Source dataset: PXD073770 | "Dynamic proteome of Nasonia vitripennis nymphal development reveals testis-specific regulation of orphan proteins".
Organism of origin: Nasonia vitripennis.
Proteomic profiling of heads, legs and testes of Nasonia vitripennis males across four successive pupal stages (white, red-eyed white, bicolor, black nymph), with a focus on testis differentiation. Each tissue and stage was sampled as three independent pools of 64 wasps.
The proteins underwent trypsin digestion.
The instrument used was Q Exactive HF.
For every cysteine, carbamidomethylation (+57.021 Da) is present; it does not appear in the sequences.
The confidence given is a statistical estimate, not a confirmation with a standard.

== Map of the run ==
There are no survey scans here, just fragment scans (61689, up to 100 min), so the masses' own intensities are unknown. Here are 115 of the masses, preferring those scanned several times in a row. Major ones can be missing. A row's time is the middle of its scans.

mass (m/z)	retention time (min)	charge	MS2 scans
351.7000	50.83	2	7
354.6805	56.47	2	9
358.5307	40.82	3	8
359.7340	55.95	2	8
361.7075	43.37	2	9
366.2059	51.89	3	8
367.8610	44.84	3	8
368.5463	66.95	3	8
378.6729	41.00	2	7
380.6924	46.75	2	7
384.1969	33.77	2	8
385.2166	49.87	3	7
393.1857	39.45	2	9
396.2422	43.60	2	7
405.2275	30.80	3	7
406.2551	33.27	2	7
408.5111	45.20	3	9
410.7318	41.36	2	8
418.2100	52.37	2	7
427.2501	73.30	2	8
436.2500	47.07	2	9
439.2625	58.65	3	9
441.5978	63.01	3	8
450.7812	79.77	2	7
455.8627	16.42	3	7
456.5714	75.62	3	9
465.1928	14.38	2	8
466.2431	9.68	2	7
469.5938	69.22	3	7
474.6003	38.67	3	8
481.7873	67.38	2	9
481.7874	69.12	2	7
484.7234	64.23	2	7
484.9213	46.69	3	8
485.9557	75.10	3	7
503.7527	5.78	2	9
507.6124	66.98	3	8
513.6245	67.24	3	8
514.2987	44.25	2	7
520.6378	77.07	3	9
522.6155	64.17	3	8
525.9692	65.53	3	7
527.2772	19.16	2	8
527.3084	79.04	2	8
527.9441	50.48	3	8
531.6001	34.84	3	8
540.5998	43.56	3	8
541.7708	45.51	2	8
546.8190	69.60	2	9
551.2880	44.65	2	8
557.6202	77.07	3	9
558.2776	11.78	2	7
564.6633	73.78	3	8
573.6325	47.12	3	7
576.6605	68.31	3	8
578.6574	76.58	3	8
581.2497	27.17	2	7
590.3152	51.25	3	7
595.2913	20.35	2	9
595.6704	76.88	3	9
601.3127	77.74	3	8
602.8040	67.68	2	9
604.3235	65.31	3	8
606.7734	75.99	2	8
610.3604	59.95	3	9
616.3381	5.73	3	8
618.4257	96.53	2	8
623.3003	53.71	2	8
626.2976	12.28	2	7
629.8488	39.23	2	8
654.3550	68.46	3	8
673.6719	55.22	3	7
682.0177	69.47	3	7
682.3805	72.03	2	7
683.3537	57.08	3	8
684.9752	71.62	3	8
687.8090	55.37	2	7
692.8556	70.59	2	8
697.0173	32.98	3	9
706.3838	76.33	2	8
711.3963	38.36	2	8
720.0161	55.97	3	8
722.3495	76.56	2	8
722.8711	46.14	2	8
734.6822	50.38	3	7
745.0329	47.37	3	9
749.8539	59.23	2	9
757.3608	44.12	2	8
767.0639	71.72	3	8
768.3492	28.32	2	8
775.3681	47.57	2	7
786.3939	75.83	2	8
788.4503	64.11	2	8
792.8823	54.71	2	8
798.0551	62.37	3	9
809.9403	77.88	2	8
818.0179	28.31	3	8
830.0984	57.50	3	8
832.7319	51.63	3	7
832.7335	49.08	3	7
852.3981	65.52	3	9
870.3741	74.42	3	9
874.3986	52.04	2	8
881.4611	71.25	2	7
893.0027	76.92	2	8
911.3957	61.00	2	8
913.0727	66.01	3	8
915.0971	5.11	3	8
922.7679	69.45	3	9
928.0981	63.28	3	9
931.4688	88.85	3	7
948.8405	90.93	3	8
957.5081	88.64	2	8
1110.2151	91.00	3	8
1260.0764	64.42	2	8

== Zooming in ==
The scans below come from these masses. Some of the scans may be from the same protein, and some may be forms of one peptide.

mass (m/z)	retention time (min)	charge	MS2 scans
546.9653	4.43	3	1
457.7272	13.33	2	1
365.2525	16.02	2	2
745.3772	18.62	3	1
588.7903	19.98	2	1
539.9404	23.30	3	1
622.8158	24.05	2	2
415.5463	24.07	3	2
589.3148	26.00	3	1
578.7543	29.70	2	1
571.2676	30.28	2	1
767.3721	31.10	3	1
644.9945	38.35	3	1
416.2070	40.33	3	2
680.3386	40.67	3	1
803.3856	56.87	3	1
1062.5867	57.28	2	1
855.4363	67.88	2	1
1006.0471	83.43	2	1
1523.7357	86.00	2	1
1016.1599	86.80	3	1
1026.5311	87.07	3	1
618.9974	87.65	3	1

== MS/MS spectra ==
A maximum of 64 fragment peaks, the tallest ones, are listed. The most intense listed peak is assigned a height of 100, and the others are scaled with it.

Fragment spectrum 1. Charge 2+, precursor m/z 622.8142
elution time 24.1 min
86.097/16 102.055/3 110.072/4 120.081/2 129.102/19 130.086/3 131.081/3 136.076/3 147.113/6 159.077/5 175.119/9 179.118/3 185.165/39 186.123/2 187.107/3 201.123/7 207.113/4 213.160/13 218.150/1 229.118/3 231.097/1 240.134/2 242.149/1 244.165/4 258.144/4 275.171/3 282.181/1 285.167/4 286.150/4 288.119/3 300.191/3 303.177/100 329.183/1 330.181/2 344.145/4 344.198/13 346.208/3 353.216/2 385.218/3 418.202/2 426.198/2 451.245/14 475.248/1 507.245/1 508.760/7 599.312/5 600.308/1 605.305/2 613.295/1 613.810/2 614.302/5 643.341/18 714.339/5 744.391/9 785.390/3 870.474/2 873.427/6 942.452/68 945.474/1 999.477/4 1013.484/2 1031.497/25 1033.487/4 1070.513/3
Peptide call: VEDVDRLDQR (confidence 0.99)
Fragment assignments:
86.097 → imm(L/I)
102.055 → imm(E)
175.119 → y1
201.123 → a2
229.118 → b2
285.167 → y2-H2O
286.150 → y2-NH3
303.177 → y2
344.145 → b3
344.198 → y5++
385.218 → DRL internal
418.202 → y3
451.245 → y7++
508.760 → y8++
613.810 → parent-H2O++
614.302 → parent-NH3++
714.339 → b6
785.390 → y6-NH3
942.452 → b8
999.477 → y8-NH3
1070.513 → b9
Likely co-fragmented peptide: LVSAETPAEQAK (2+), giving y1 147.113, b2 213.160, y2 218.150, b3 300.191, y3 346.208, y4 475.248, y6 643.341, y7 744.391, y8 873.427, y10 1031.497

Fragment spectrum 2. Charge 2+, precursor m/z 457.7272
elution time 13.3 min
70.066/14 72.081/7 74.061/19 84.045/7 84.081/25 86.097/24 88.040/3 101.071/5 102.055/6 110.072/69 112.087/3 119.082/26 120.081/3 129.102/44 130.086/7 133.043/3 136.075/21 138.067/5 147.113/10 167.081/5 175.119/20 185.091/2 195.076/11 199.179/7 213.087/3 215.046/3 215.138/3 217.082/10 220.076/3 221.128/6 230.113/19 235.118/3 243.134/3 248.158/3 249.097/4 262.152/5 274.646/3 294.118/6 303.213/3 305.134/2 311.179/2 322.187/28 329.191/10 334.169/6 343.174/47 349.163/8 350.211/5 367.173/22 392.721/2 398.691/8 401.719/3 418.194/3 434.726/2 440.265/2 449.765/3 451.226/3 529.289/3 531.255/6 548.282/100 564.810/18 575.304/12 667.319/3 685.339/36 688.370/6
Peptide call: TQHPEFR (confidence 0.99)
Fragment assignments:
70.066 → imm(P)
74.061 → a1
84.045 → imm(E-H2O)
101.071 → imm(Q)
102.055 → imm(E)
110.072 → imm(H)
112.087 → imm(R-NH3)
120.081 → imm(F)
175.119 → y1
213.087 → b2-NH3
230.113 → b2
235.118 → HP internal
274.646 → y4++
322.187 → y2
334.169 → y5-H2O++
343.174 → y5++
349.163 → b3-H2O
367.173 → b3
398.691 → y6-NH3++
451.226 → y3
531.255 → y4-NH3
548.282 → y4
685.339 → y5

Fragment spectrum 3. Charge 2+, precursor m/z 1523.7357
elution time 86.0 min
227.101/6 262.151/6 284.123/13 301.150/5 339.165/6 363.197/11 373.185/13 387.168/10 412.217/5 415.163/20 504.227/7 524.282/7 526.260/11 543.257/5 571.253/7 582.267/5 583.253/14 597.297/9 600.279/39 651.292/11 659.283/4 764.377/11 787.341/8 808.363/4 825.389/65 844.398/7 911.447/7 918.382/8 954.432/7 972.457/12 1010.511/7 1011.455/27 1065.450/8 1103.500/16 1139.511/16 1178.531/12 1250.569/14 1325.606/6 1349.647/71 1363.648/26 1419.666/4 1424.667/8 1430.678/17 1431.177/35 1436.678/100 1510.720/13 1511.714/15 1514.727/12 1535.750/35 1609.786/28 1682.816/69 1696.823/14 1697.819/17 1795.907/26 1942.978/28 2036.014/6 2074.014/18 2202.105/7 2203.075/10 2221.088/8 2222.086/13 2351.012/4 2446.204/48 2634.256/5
Peptide call: GKPEGMPFQMFIFVSPIQGEPMAYTSR selected as M+1 (confidence 0.90)
Fragment assignments:
227.101 → PE internal
262.151 → y2
284.123 → PEG internal
363.197 → y3
373.185 → PFQ internal
412.217 → b4
415.163 → PEGM internal
504.227 → MPFQ internal
526.260 → y4
582.267 → b6-H2O
583.253 → b6-NH3
597.297 → y5
600.279 → b6
651.292 → PFQMF internal
659.283 → PEGMPF internal
764.377 → PFQMFI internal
808.363 → y7-NH3
825.389 → y7
844.398 → b8
954.432 → y8
972.457 → b9
1011.455 → y9
1103.500 → b10
1139.511 → y10
1250.569 → b11
1349.647 → y12
1363.648 → b12
1419.666 → y13-NH3
1430.678 → y25++
1431.177 → y25++ 13C
1436.678 → y13
1510.720 → b13
1511.714 → b13 13C
1514.727 → parent-NH3++
1535.750 → y14
1609.786 → b14
1682.816 → y15
1696.823 → b15
1697.819 → b15 13C
1795.907 → y16
1942.978 → y17
2074.014 → y18
2203.075 → b20-H2O
2221.088 → b20
2222.086 → b20 13C
2446.204 → y21
2634.256 → y23

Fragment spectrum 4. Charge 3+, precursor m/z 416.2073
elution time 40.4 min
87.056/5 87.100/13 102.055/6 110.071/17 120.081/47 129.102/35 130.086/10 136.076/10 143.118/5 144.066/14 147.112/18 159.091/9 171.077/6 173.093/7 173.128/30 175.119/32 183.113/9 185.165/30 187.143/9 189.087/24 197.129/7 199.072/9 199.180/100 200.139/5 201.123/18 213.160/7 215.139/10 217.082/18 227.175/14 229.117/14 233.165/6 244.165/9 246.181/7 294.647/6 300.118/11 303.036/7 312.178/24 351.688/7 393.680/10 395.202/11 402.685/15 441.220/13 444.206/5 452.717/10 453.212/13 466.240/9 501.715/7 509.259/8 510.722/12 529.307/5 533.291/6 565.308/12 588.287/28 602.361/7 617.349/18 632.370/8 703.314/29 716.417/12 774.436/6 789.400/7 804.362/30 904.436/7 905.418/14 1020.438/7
Peptide call: LIDTTDFEHR (confidence 0.99)
Fragment assignments:
102.055 → imm(E)
110.071 → imm(H)
120.081 → imm(F)
175.119 → y1
189.087 → DT-CO internal
199.072 → DT-H2O internal
199.180 → a2
201.123 → ID-CO internal
217.082 → DT internal
227.175 → b2
229.117 → ID internal
294.647 → y4++
312.178 → y2
393.680 → y6-H2O++
402.685 → y6++
441.220 → y3
444.206 → y7-H2O++
453.212 → y7++
501.715 → y8-H2O++
510.722 → y8++
588.287 → y4
703.314 → y5
804.362 → y6
905.418 → y7
1020.438 → y8

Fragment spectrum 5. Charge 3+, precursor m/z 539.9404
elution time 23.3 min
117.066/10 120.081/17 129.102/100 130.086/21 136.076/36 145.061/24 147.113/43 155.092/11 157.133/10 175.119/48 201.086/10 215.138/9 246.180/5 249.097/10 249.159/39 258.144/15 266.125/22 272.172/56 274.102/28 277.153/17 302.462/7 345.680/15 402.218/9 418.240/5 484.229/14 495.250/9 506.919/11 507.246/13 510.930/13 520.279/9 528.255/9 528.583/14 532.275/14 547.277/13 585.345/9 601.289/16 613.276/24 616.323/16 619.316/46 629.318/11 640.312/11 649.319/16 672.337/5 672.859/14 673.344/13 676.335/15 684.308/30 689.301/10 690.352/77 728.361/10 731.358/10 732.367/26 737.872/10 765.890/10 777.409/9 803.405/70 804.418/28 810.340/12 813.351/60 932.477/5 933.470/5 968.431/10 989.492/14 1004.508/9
Peptide call: SGEIKNPDKEMLEK (confidence 0.90)
Fragment assignments:
117.066 → a2
129.102 → y1-H2O
130.086 → y1-NH3
145.061 → b2
147.113 → y1
258.144 → b5++
274.102 → b3
495.250 → y8++
510.930 → y13+++
520.279 → y4
616.323 → y10++
629.318 → b6
649.319 → y5
672.859 → y11++
765.890 → y13++
777.409 → y6
989.492 → y8
Likely co-fragmented peptide: HQAFEAEIASNKDR (3+), giving y1 175.119, b2 266.125, y3 418.240, b4 484.229, y5 619.316, b6 684.308, y6 690.352, b7 813.351, y8 932.477

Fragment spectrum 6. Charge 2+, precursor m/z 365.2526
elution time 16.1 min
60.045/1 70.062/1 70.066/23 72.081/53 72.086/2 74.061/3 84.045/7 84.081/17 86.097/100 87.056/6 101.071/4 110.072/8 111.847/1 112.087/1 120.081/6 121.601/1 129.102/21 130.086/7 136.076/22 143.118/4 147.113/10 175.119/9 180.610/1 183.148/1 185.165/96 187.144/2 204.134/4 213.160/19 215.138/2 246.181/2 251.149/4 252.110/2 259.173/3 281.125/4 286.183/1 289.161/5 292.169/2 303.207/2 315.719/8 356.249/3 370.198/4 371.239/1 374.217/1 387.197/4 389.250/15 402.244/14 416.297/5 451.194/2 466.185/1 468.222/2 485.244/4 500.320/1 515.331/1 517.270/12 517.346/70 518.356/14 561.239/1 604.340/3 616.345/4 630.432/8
Peptide call: LVKGKGK (confidence 0.30); anything else (confidence 0.70)
Fragment assignments:
72.081 → imm(V)
84.081 → imm(K-NH3)
86.097 → imm(L/I)
129.102 → y1-H2O
130.086 → y1-NH3
147.113 → y1
185.165 → a2
204.134 → y2
213.160 → b2
259.173 → y5++
356.249 → parent-H2O++
371.239 → y4-H2O
389.250 → y4
500.320 → y5-NH3
517.346 → y5

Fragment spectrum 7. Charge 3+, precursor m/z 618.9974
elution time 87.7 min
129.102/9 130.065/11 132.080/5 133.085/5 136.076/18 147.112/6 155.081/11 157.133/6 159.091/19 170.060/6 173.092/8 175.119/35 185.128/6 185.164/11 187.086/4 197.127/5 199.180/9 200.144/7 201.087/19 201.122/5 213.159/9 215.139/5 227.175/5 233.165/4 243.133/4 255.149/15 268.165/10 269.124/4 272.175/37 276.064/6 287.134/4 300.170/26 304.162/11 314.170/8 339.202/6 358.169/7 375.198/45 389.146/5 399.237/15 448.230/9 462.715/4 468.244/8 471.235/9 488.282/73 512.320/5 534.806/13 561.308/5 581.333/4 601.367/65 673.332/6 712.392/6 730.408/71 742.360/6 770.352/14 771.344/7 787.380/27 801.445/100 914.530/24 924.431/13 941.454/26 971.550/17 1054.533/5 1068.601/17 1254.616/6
Peptide call: WLVLCN[+0.9840]PGLAEIIAER (confidence 0.98)
Fragment assignments:
155.081 → PG internal
157.133 → LA-CO internal
159.091 → imm(W)
173.092 → AE-CO internal
175.119 → y1
185.128 → LA internal
185.164 → LV-CO internal
199.180 → II-CO internal
201.087 → AE internal
213.159 → LV internal
215.139 → EI-CO internal
227.175 → II internal
243.133 → EI internal
268.165 → PGL internal
272.175 → a2
276.064 → CN[+0.9840] internal
287.134 → y2-NH3
300.170 → b2
304.162 → y2
314.170 → LAE internal
339.202 → PGLA internal
358.169 → y3-NH3
375.198 → y3
389.146 → LCN[+0.9840] internal
399.237 → b3
468.244 → PGLAE internal
488.282 → y4
512.320 → b4
534.806 → y10++
601.367 → y5
712.392 → y6-H2O
730.408 → y6
770.352 → b6-NH3
787.380 → b6
801.445 → y7
914.530 → y8
924.431 → b8-NH3
941.454 → b8
971.550 → y9
1054.533 → b9
1068.601 → y10
1254.616 → b11

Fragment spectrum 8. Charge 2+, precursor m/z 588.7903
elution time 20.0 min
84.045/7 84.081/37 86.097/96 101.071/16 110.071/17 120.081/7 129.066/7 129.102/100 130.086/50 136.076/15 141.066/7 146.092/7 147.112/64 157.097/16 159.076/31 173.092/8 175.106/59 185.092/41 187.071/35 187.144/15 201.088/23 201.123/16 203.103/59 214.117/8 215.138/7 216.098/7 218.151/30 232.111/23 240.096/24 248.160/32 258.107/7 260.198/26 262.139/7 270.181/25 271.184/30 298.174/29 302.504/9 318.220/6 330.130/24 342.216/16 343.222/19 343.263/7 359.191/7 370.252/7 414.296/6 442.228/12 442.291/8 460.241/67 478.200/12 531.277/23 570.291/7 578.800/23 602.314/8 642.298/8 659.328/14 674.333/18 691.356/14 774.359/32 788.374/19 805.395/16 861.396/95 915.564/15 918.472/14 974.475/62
Peptide call: TTLSDQAPSEK (confidence 0.99)
Fragment assignments:
84.045 → imm(E-H2O)
84.081 → imm(K-NH3)
86.097 → imm(L/I)
101.071 → imm(Q)
129.102 → y1-H2O
130.086 → y1-NH3
147.112 → y1
175.106 → a2
185.092 → b2-H2O
187.144 → TL-CO internal
201.123 → LS internal
203.103 → b2
215.138 → TL internal
298.174 → b3-H2O
442.228 → y4-H2O
460.241 → y4
531.277 → y5
642.298 → y6-NH3
659.328 → y6
774.359 → y7
861.396 → y8
974.475 → y9

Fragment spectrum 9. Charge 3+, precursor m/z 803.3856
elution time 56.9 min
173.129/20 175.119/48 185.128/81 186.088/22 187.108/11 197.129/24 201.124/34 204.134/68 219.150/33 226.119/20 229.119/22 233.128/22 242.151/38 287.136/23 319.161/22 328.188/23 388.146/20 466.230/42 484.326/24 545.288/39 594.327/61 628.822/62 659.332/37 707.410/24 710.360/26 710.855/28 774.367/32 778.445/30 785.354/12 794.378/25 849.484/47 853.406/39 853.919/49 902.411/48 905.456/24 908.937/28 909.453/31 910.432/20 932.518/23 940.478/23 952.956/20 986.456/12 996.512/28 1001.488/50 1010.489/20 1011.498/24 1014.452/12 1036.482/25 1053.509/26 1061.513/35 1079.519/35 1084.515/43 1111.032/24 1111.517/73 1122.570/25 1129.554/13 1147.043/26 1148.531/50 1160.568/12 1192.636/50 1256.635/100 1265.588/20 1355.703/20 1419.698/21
Peptide call: no peptide assigned
Several fragments fit a peptide of similar m/z: LAGGSDAQTGQYPYM[+15.9949]AAIKFDGK (3+), giving b2 185.128, y2 204.134, b3 242.151, y3 319.161, y4 466.230, y5 594.327, y6 707.410, y7 778.445, y8 849.484, b11 986.456, y9 996.512, y11 1256.635, y12 1419.698

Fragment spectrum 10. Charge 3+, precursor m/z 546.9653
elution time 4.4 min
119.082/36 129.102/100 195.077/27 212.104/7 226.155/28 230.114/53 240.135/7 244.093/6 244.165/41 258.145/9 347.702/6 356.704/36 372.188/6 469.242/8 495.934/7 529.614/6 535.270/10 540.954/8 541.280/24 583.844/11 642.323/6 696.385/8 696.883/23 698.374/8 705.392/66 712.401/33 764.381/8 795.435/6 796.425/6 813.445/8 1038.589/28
Peptide call: TQNEKPKTPNEKPK (confidence 0.90)
Fragment assignments:
129.102 → y1-H2O
212.104 → b2-H2O
226.155 → y2-H2O
230.114 → b2
240.135 → EK-H2O internal
244.093 → NE internal
244.165 → y2
258.145 → EK internal
347.702 → y6-H2O++
356.704 → y6++
372.188 → NEK internal
469.242 → NEKP internal
540.954 → parent-H2O+++
583.844 → y10++
696.385 → y12-H2O++
696.883 → y12-NH3++
698.374 → b12++
705.392 → y12++
712.401 → y6
795.435 → y7-H2O
796.425 → y7-NH3
813.445 → y7
1038.589 → y9

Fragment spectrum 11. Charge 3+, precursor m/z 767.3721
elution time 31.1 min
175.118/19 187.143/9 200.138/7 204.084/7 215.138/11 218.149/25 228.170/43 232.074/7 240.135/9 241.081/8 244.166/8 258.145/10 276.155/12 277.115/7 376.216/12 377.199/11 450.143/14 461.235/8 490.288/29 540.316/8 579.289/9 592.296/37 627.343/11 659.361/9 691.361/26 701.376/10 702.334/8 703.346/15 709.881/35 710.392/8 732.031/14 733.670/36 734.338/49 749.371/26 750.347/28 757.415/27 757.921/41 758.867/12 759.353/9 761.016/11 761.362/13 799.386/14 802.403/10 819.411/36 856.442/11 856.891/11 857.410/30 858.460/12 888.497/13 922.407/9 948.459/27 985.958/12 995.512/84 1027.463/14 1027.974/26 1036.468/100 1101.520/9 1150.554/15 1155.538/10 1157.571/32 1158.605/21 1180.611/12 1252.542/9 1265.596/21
Peptide call: VKTEEN[+0.9840]GFKDTTEQVSEASAK selected as M+1 (confidence 0.90)
Fragment assignments:
200.138 → y2-H2O
218.149 → y2
228.170 → b2
376.216 → y4
592.296 → y6
691.361 → y7
702.334 → b6
759.353 → b7
761.362 → parent-NH3+++
799.386 → y15++
802.403 → y8-NH3
819.411 → y8
856.891 → y16++
948.459 → y9
985.958 → y18++
1027.463 → y19-H2O++
1027.974 → y19-NH3++
1036.468 → y19++
1150.554 → y11
1265.596 → y12

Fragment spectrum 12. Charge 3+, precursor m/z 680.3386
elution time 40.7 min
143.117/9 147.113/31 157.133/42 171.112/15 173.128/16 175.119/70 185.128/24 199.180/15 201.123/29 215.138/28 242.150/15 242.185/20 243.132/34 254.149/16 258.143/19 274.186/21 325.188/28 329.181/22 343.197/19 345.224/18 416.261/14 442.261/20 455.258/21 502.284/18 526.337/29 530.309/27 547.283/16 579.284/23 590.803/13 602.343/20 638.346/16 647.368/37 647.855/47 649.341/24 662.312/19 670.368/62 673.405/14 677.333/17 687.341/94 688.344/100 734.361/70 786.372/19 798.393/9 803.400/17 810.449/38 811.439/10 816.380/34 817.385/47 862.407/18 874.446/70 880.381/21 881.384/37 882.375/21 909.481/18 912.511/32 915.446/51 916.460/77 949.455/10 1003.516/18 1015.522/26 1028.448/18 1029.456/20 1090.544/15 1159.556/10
Peptide call: GKGLAVFTSGGDSQGM[+15.9949]NAAVR (confidence 0.99)
Fragment assignments:
175.119 → y1
274.186 → y2
345.224 → y3
416.261 → y4
526.337 → b6
530.309 → y5
673.405 → b7
677.333 → y6
734.361 → y7
862.407 → y8
949.455 → y9
1090.544 → b12
1159.556 → b13-H2O

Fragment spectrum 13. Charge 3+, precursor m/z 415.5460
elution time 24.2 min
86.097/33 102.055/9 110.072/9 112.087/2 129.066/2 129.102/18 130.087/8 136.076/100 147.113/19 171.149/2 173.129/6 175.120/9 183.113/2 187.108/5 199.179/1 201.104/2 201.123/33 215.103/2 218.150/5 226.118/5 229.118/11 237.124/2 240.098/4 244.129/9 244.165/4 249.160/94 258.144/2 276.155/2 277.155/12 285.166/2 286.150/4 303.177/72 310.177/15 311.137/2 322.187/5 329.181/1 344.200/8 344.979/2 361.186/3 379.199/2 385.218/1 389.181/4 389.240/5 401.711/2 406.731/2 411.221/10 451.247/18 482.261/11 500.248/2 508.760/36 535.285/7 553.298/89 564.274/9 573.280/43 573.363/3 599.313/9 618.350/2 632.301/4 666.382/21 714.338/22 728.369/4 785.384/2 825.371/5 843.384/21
The same neutral mass as scan 1, at another charge and at about the same time. The peaks in common include scan 1's b2, b6, y1, y2, y5++, y7++ and y8++.
Peptide call: VEDVDRLDQR (confidence 0.99)
Fragment assignments:
86.097 → imm(L/I)
102.055 → imm(E)
112.087 → imm(R-NH3)
175.120 → y1
201.123 → a2
229.118 → b2
285.166 → y2-H2O
286.150 → y2-NH3
303.177 → y2
344.200 → y5++
385.218 → DRL internal
401.711 → y6++
451.247 → y7++
500.248 → y8-NH3++
508.760 → y8++
564.274 → y9-H2O++
573.280 → y9++
714.338 → b6
785.384 → y6-NH3

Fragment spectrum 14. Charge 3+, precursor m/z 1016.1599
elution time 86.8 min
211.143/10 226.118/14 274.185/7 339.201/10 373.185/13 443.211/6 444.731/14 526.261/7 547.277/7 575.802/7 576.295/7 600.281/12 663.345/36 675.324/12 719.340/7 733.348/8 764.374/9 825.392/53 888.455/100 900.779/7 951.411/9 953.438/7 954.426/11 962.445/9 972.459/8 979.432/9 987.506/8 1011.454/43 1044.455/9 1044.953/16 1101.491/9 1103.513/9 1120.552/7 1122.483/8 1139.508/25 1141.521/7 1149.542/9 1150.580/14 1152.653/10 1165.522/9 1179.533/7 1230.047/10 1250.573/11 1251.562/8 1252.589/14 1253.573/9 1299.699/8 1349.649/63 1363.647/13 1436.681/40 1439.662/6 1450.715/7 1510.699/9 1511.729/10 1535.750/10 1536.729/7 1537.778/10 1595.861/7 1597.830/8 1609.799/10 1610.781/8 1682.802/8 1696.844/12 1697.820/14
Peptide call: GKPEGMPFQMFIFVSPIQGEPMAYTSR selected as M+1 (confidence 0.90)
Fragment assignments:
211.143 → PI internal
226.118 → b5-H2O++
339.201 → PIQ internal
373.185 → PFQ internal
526.261 → y4
600.281 → b6
675.324 → y12++
764.374 → PFQMFI internal
825.392 → y7
954.426 → y8
972.459 → b9
1011.454 → y9
1103.513 → b10
1122.483 → y10-NH3
1139.508 → y10
1150.580 → b21-H2O++
1250.573 → b11
1252.589 → y11
1349.649 → y12
1363.647 → b12
1436.681 → y13
1510.699 → b13
1535.750 → y14
1609.799 → b14
1682.802 → y15
1696.844 → b15

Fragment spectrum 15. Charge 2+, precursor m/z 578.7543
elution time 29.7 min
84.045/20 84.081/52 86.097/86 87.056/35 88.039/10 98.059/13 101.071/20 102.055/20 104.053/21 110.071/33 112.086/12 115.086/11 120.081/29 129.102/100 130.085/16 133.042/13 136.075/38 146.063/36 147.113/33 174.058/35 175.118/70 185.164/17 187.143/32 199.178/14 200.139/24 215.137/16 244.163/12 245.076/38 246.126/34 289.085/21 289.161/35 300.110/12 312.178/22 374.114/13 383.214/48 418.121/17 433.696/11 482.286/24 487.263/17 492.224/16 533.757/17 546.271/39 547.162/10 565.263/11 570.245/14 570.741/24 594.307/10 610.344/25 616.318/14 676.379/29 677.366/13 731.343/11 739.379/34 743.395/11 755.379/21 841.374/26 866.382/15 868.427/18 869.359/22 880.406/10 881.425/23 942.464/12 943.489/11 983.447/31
Peptide call: [+42.0106]-MDEEQVAHR (confidence 0.99)
Fragment assignments:
84.045 → imm(E-H2O)
88.039 → imm(D)
101.071 → imm(Q)
102.055 → imm(E)
104.053 → imm(M)
110.071 → imm(H)
112.086 → imm(R-NH3)
146.063 → a1
174.058 → b1
175.118 → y1
289.085 → b2
312.178 → y2
383.214 → y3
418.121 → b3
482.286 → y4
492.224 → y8++
547.162 → b4
570.245 → parent-NH3++
610.344 → y5
739.379 → y6
868.427 → y7
983.447 → y8

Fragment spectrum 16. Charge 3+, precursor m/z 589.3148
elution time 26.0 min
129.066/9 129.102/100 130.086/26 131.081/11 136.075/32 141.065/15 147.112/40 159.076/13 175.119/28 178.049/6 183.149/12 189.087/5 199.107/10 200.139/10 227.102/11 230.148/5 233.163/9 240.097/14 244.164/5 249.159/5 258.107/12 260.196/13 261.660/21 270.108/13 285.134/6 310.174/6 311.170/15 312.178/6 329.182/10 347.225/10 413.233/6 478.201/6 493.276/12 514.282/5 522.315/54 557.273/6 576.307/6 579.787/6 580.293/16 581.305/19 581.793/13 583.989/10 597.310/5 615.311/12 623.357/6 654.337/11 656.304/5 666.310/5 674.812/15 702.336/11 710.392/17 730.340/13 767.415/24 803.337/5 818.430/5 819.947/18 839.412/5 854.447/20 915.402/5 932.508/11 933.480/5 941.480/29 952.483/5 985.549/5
Peptide call: TKHFTPLSSGSTPLHR (confidence 0.98)
Fragment assignments:
175.119 → y1
230.148 → b2
261.660 → y4++
312.178 → y2
413.233 → b7++
514.282 → b4
522.315 → y4
576.307 → y11++
597.310 → b5-H2O
623.357 → y5
710.392 → y6
767.415 → y7
854.447 → y8
941.480 → y9

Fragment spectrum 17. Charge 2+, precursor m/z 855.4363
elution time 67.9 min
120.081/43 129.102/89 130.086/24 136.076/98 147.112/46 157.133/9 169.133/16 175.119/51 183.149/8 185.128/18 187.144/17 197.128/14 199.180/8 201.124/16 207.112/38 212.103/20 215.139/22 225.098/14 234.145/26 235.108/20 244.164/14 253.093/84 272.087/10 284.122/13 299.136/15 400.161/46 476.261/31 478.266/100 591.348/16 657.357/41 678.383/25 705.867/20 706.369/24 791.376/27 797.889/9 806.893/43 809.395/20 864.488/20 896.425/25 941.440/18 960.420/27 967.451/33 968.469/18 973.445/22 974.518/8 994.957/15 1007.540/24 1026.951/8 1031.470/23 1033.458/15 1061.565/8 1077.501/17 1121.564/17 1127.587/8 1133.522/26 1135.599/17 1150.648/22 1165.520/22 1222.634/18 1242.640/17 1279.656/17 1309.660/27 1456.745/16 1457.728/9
Peptide call: ITTDGSGASTLDIPFSK (confidence 0.99)
Fragment assignments:
120.081 → imm(F)
129.102 → y1-H2O
130.086 → y1-NH3
147.112 → y1
187.144 → a2
197.128 → b2-H2O
215.139 → b2
234.145 → y2
478.266 → y4
591.348 → y5
1007.540 → y9
1135.599 → y11
1222.634 → y12
1279.656 → y13

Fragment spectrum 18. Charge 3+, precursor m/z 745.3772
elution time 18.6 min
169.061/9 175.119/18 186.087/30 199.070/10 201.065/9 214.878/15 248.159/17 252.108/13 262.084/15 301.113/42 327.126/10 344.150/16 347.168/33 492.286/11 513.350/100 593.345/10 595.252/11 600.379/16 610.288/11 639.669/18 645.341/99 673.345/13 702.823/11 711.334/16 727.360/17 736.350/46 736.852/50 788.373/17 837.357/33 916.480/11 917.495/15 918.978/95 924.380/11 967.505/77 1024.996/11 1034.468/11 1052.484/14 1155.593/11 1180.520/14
Peptide call: ANDPPAEAANKHTSTTDPLKR (confidence 0.90)
Fragment assignments:
169.061 → b2-NH3
175.119 → y1
186.087 → b2
301.113 → b3
327.126 → NDP internal
513.350 → y4
645.341 → y18+++
702.823 → b14++
917.495 → y8
918.978 → y17++
967.505 → y18++
1155.593 → y10

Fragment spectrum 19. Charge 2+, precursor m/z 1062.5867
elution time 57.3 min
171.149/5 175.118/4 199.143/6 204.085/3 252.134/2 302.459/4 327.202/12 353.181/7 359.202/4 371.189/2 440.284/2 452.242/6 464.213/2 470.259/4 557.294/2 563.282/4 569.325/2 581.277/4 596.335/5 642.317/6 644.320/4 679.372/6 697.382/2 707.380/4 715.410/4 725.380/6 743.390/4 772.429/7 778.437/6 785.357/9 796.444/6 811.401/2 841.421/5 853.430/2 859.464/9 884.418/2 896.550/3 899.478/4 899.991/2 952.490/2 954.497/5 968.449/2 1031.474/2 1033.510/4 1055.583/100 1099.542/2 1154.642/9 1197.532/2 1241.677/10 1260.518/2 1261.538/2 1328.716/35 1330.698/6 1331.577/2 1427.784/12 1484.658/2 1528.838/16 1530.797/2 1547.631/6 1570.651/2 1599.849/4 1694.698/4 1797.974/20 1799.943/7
Peptide call: VVQPTATVSSVPVSGPTTGIAR (confidence 0.99)
Fragment assignments:
171.149 → a2
175.118 → y1
199.143 → b2
327.202 → b3
371.189 → PTAT internal
470.259 → PTATV internal
557.294 → PTATVS internal
569.325 → y12-NH3++
596.335 → b6
679.372 → b7-H2O
697.382 → b7
715.410 → y7
772.429 → y8
778.437 → b8-H2O
796.444 → b8
859.464 → y9
899.478 → y19++
954.497 → y20-H2O++
1055.583 → y11
1154.642 → y12
1241.677 → y13
1328.716 → y14
1427.784 → y15
1528.838 → y16
1599.849 → y17
1797.974 → y19

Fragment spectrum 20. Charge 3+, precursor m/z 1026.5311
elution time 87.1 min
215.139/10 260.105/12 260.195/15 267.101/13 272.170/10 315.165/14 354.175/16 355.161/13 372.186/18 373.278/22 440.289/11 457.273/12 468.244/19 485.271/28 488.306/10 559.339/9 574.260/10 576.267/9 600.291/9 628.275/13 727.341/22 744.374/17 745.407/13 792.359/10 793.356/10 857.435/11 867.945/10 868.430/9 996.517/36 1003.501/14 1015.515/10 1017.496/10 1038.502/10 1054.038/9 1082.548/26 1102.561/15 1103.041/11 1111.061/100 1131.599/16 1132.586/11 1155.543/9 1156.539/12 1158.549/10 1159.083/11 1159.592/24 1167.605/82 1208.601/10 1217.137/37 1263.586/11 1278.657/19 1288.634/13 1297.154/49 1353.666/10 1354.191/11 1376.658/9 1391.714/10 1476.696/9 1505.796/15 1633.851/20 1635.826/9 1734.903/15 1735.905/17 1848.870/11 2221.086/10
Peptide call: GISNLCVIGGDGSLTGANLFKEEWADLLK (confidence 0.90)
Fragment assignments:
215.139 → LT internal
260.105 → CV internal
260.195 → y2
315.165 → ISN internal
354.175 → b4-H2O
355.161 → b4-NH3
372.186 → b4
373.278 → y3
457.273 → a5
468.244 → b5-NH3
485.271 → b5
488.306 → y4
559.339 → y5
628.275 → b6-NH3
727.341 → b7-NH3
744.374 → b7
857.435 → y7-NH3
867.945 → y15++
996.517 → y18++
1003.501 → y8
1054.038 → y19++
1082.548 → y20++
1102.561 → b22++
1111.061 → y21++
1131.599 → y9
1158.549 → b23-NH3++
1159.083 → y22-NH3++
1159.592 → y22-NH3++ 13C
1167.605 → y22++
1208.601 → y23-NH3++
1217.137 → y23++
1278.657 → y10
1288.634 → y24-NH3++
1297.154 → y24++
1505.796 → y12
1633.851 → y14
1734.903 → y15
1735.905 → y15 13C
2221.086 → y21

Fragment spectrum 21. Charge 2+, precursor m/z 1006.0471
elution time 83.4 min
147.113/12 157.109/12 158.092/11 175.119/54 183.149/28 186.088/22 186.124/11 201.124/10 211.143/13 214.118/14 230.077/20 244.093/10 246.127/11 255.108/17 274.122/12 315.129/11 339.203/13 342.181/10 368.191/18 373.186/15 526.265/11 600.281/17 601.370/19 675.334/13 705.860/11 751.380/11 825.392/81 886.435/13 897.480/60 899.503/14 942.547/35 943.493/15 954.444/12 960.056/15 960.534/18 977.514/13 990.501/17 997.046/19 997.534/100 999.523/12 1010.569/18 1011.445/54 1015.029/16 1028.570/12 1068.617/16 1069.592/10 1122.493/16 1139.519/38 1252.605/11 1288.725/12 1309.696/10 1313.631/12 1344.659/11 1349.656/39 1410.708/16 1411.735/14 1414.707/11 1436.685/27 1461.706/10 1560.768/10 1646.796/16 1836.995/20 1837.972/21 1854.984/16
Peptide call: RWLVLCN[+0.9840]PGLAEIIAER (confidence 0.30); anything else (confidence 0.70)
Fragment assignments:
157.109 → y1-H2O
158.092 → y1-NH3
175.119 → y1
339.203 → PGLA internal
601.370 → y5
705.860 → b12++
943.493 → b7
997.046 → parent-H2O++
997.534 → parent-NH3++
1068.617 → y10
1410.708 → b12
1836.995 → b16
1837.972 → y16-NH3
1854.984 → y16

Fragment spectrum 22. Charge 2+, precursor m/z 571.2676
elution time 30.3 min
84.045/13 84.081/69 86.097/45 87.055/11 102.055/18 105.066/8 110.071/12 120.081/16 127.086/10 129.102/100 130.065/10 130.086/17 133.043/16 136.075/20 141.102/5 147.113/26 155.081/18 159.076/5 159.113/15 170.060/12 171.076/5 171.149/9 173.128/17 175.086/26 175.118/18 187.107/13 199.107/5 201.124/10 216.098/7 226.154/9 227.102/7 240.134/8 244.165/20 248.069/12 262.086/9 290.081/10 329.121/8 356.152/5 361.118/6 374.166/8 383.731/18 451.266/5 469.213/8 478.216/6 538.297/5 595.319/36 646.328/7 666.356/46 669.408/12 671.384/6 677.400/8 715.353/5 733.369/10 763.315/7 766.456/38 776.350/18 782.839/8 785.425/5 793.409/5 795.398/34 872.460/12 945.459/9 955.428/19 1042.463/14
Peptide call: VSCEAGSYIR (confidence 0.99)
Fragment assignments:
84.045 → imm(E-H2O)
86.097 → imm(L/I)
102.055 → imm(E)
133.043 → imm(C(cam))
136.075 → imm(Y)
159.113 → a2
175.118 → y1
187.107 → b2
216.098 → AGS internal
361.118 → CEA internal
451.266 → y3
469.213 → y8-H2O++
478.216 → y8++
538.297 → y4
595.319 → y5
666.356 → y6
795.398 → y7
955.428 → y8
1042.463 → y9

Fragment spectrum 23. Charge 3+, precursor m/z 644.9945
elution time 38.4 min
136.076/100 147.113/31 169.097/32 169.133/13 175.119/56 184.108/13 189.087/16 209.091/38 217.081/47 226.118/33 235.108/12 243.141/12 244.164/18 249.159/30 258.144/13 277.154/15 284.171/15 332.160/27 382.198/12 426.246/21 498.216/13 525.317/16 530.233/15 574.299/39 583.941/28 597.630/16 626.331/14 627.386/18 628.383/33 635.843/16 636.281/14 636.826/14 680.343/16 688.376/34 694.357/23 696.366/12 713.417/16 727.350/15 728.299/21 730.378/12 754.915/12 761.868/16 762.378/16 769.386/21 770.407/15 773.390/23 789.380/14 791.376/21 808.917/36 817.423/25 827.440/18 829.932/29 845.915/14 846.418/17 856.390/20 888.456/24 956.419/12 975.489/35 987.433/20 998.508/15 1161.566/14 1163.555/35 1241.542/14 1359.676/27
Peptide call: NKPAYPVGMSAEYVAAHK (confidence 0.99)
Fragment assignments:
136.076 → imm(Y)
147.113 → y1
226.118 → b2-NH3
243.141 → b2
284.171 → y2
332.160 → PAY internal
426.246 → y4
525.317 → y5
574.299 → b5
680.343 → y13++
688.376 → y6
761.868 → y14++
770.407 → b7
817.423 → y7
827.440 → b8
845.915 → y16++
846.418 → y16++ 13C
888.456 → y8
975.489 → y9
1163.555 → y11
1359.676 → y13

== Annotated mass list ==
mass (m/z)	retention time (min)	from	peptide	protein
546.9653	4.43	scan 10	TQNEKPKTPNEKPK	Partner of Y14 and mago (A0A7M7IT22)
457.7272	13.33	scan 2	TQHPEFR	ATP-dependent 6-phosphofructokinase (A0A7M7HAR5)
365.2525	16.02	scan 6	LVKGKGK (only a guess)	-
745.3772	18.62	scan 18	ANDPPAEAANKHTSTTDPLKR	Partner of Y14 and mago (A0A7M7IT22)
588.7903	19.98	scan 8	TTLSDQAPSEK	Partner of Y14 and mago (A0A7M7IT22)
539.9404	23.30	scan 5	SGEIKNPDKEMLEK	Partner of Y14 and mago (A0A7M7IT22)
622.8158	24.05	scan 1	VEDVDRLDQR	PYGM of Oryctolagus cuniculus, a contaminant
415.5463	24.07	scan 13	VEDVDRLDQR	PYGM of Oryctolagus cuniculus, a contaminant
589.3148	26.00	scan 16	TKHFTPLSSGSTPLHR	Uncharacterized protein (A0A7M6UL74)
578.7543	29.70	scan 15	[+42.0106]-MDEEQVAHR	ATP-dependent 6-phosphofructokinase (A0A7M7HAR5)
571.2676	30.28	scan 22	VSCEAGSYIR	Uncharacterized protein (A0A7M6UL74)
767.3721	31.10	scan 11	VKTEEN[+0.9840]GFKDTTEQVSEASAK selected as M+1	Uncharacterized protein (A0A7M6UL74)
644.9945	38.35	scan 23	NKPAYPVGMSAEYVAAHK	Partner of Y14 and mago (A0A7M7IT22)
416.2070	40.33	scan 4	LIDTTDFEHR	ATP-dependent 6-phosphofructokinase (A0A7M7HAR5)
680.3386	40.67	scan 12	GKGLAVFTSGGDSQGM[+15.9949]NAAVR	ATP-dependent 6-phosphofructokinase (A0A7M7HAR5)
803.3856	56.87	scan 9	unassigned	-
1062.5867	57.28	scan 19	VVQPTATVSSVPVSGPTTGIAR	Cortactin-binding protein-2 N-terminal domain-containing protein (A0A7M7G882)
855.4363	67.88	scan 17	ITTDGSGASTLDIPFSK	Titin (A0A7M7QQV0)
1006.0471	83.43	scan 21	RWLVLCN[+0.9840]PGLAEIIAER (only a guess)	PYGM of Oryctolagus cuniculus, a contaminant, if the peptide is right
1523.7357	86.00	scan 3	GKPEGMPFQMFIFVSPIQGEPMAYTSR selected as M+1	Uncharacterized protein (A0A7M6UW47)
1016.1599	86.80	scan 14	GKPEGMPFQMFIFVSPIQGEPMAYTSR selected as M+1	Uncharacterized protein (A0A7M6UW47)
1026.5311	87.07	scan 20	GISNLCVIGGDGSLTGANLFKEEWADLLK	ATP-dependent 6-phosphofructokinase (A0A7M7HAR5)
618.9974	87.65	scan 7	WLVLCN[+0.9840]PGLAEIIAER	PYGM of Oryctolagus cuniculus, a contaminant

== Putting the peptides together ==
- Scans 1, 7 and 13: 2 peptides of Glycogen phosphorylase, muscle form (PYGM, P00489, Oryctolagus cuniculus), a common contaminant. These scans cover residues 492-507 and 716-725 of its 843 residues. Scan 21 may belong here too.
- Scans 2, 4, 12, 15 and 20: 5 peptides of ATP-dependent 6-phosphofructokinase (100115310, A0A7M7HAR5). These scans cover residues 1-9, 18-38, 112-140, 536-542 and 750-759 of its 804 residues.
- Scans 5, 8, 10, 18 and 23: 5 peptides of Partner of Y14 and mago (100115216, A0A7M7IT22). These scans cover residues 55-72, 116-126, 137-150, 158-178 and 198-211 of its 229 residues.
- Scans 11, 16 and 22: 3 peptides of Uncharacterized protein (A0A7M6UL74). These scans cover residues 54-69, 206-215 and 412-432 of its 518 residues.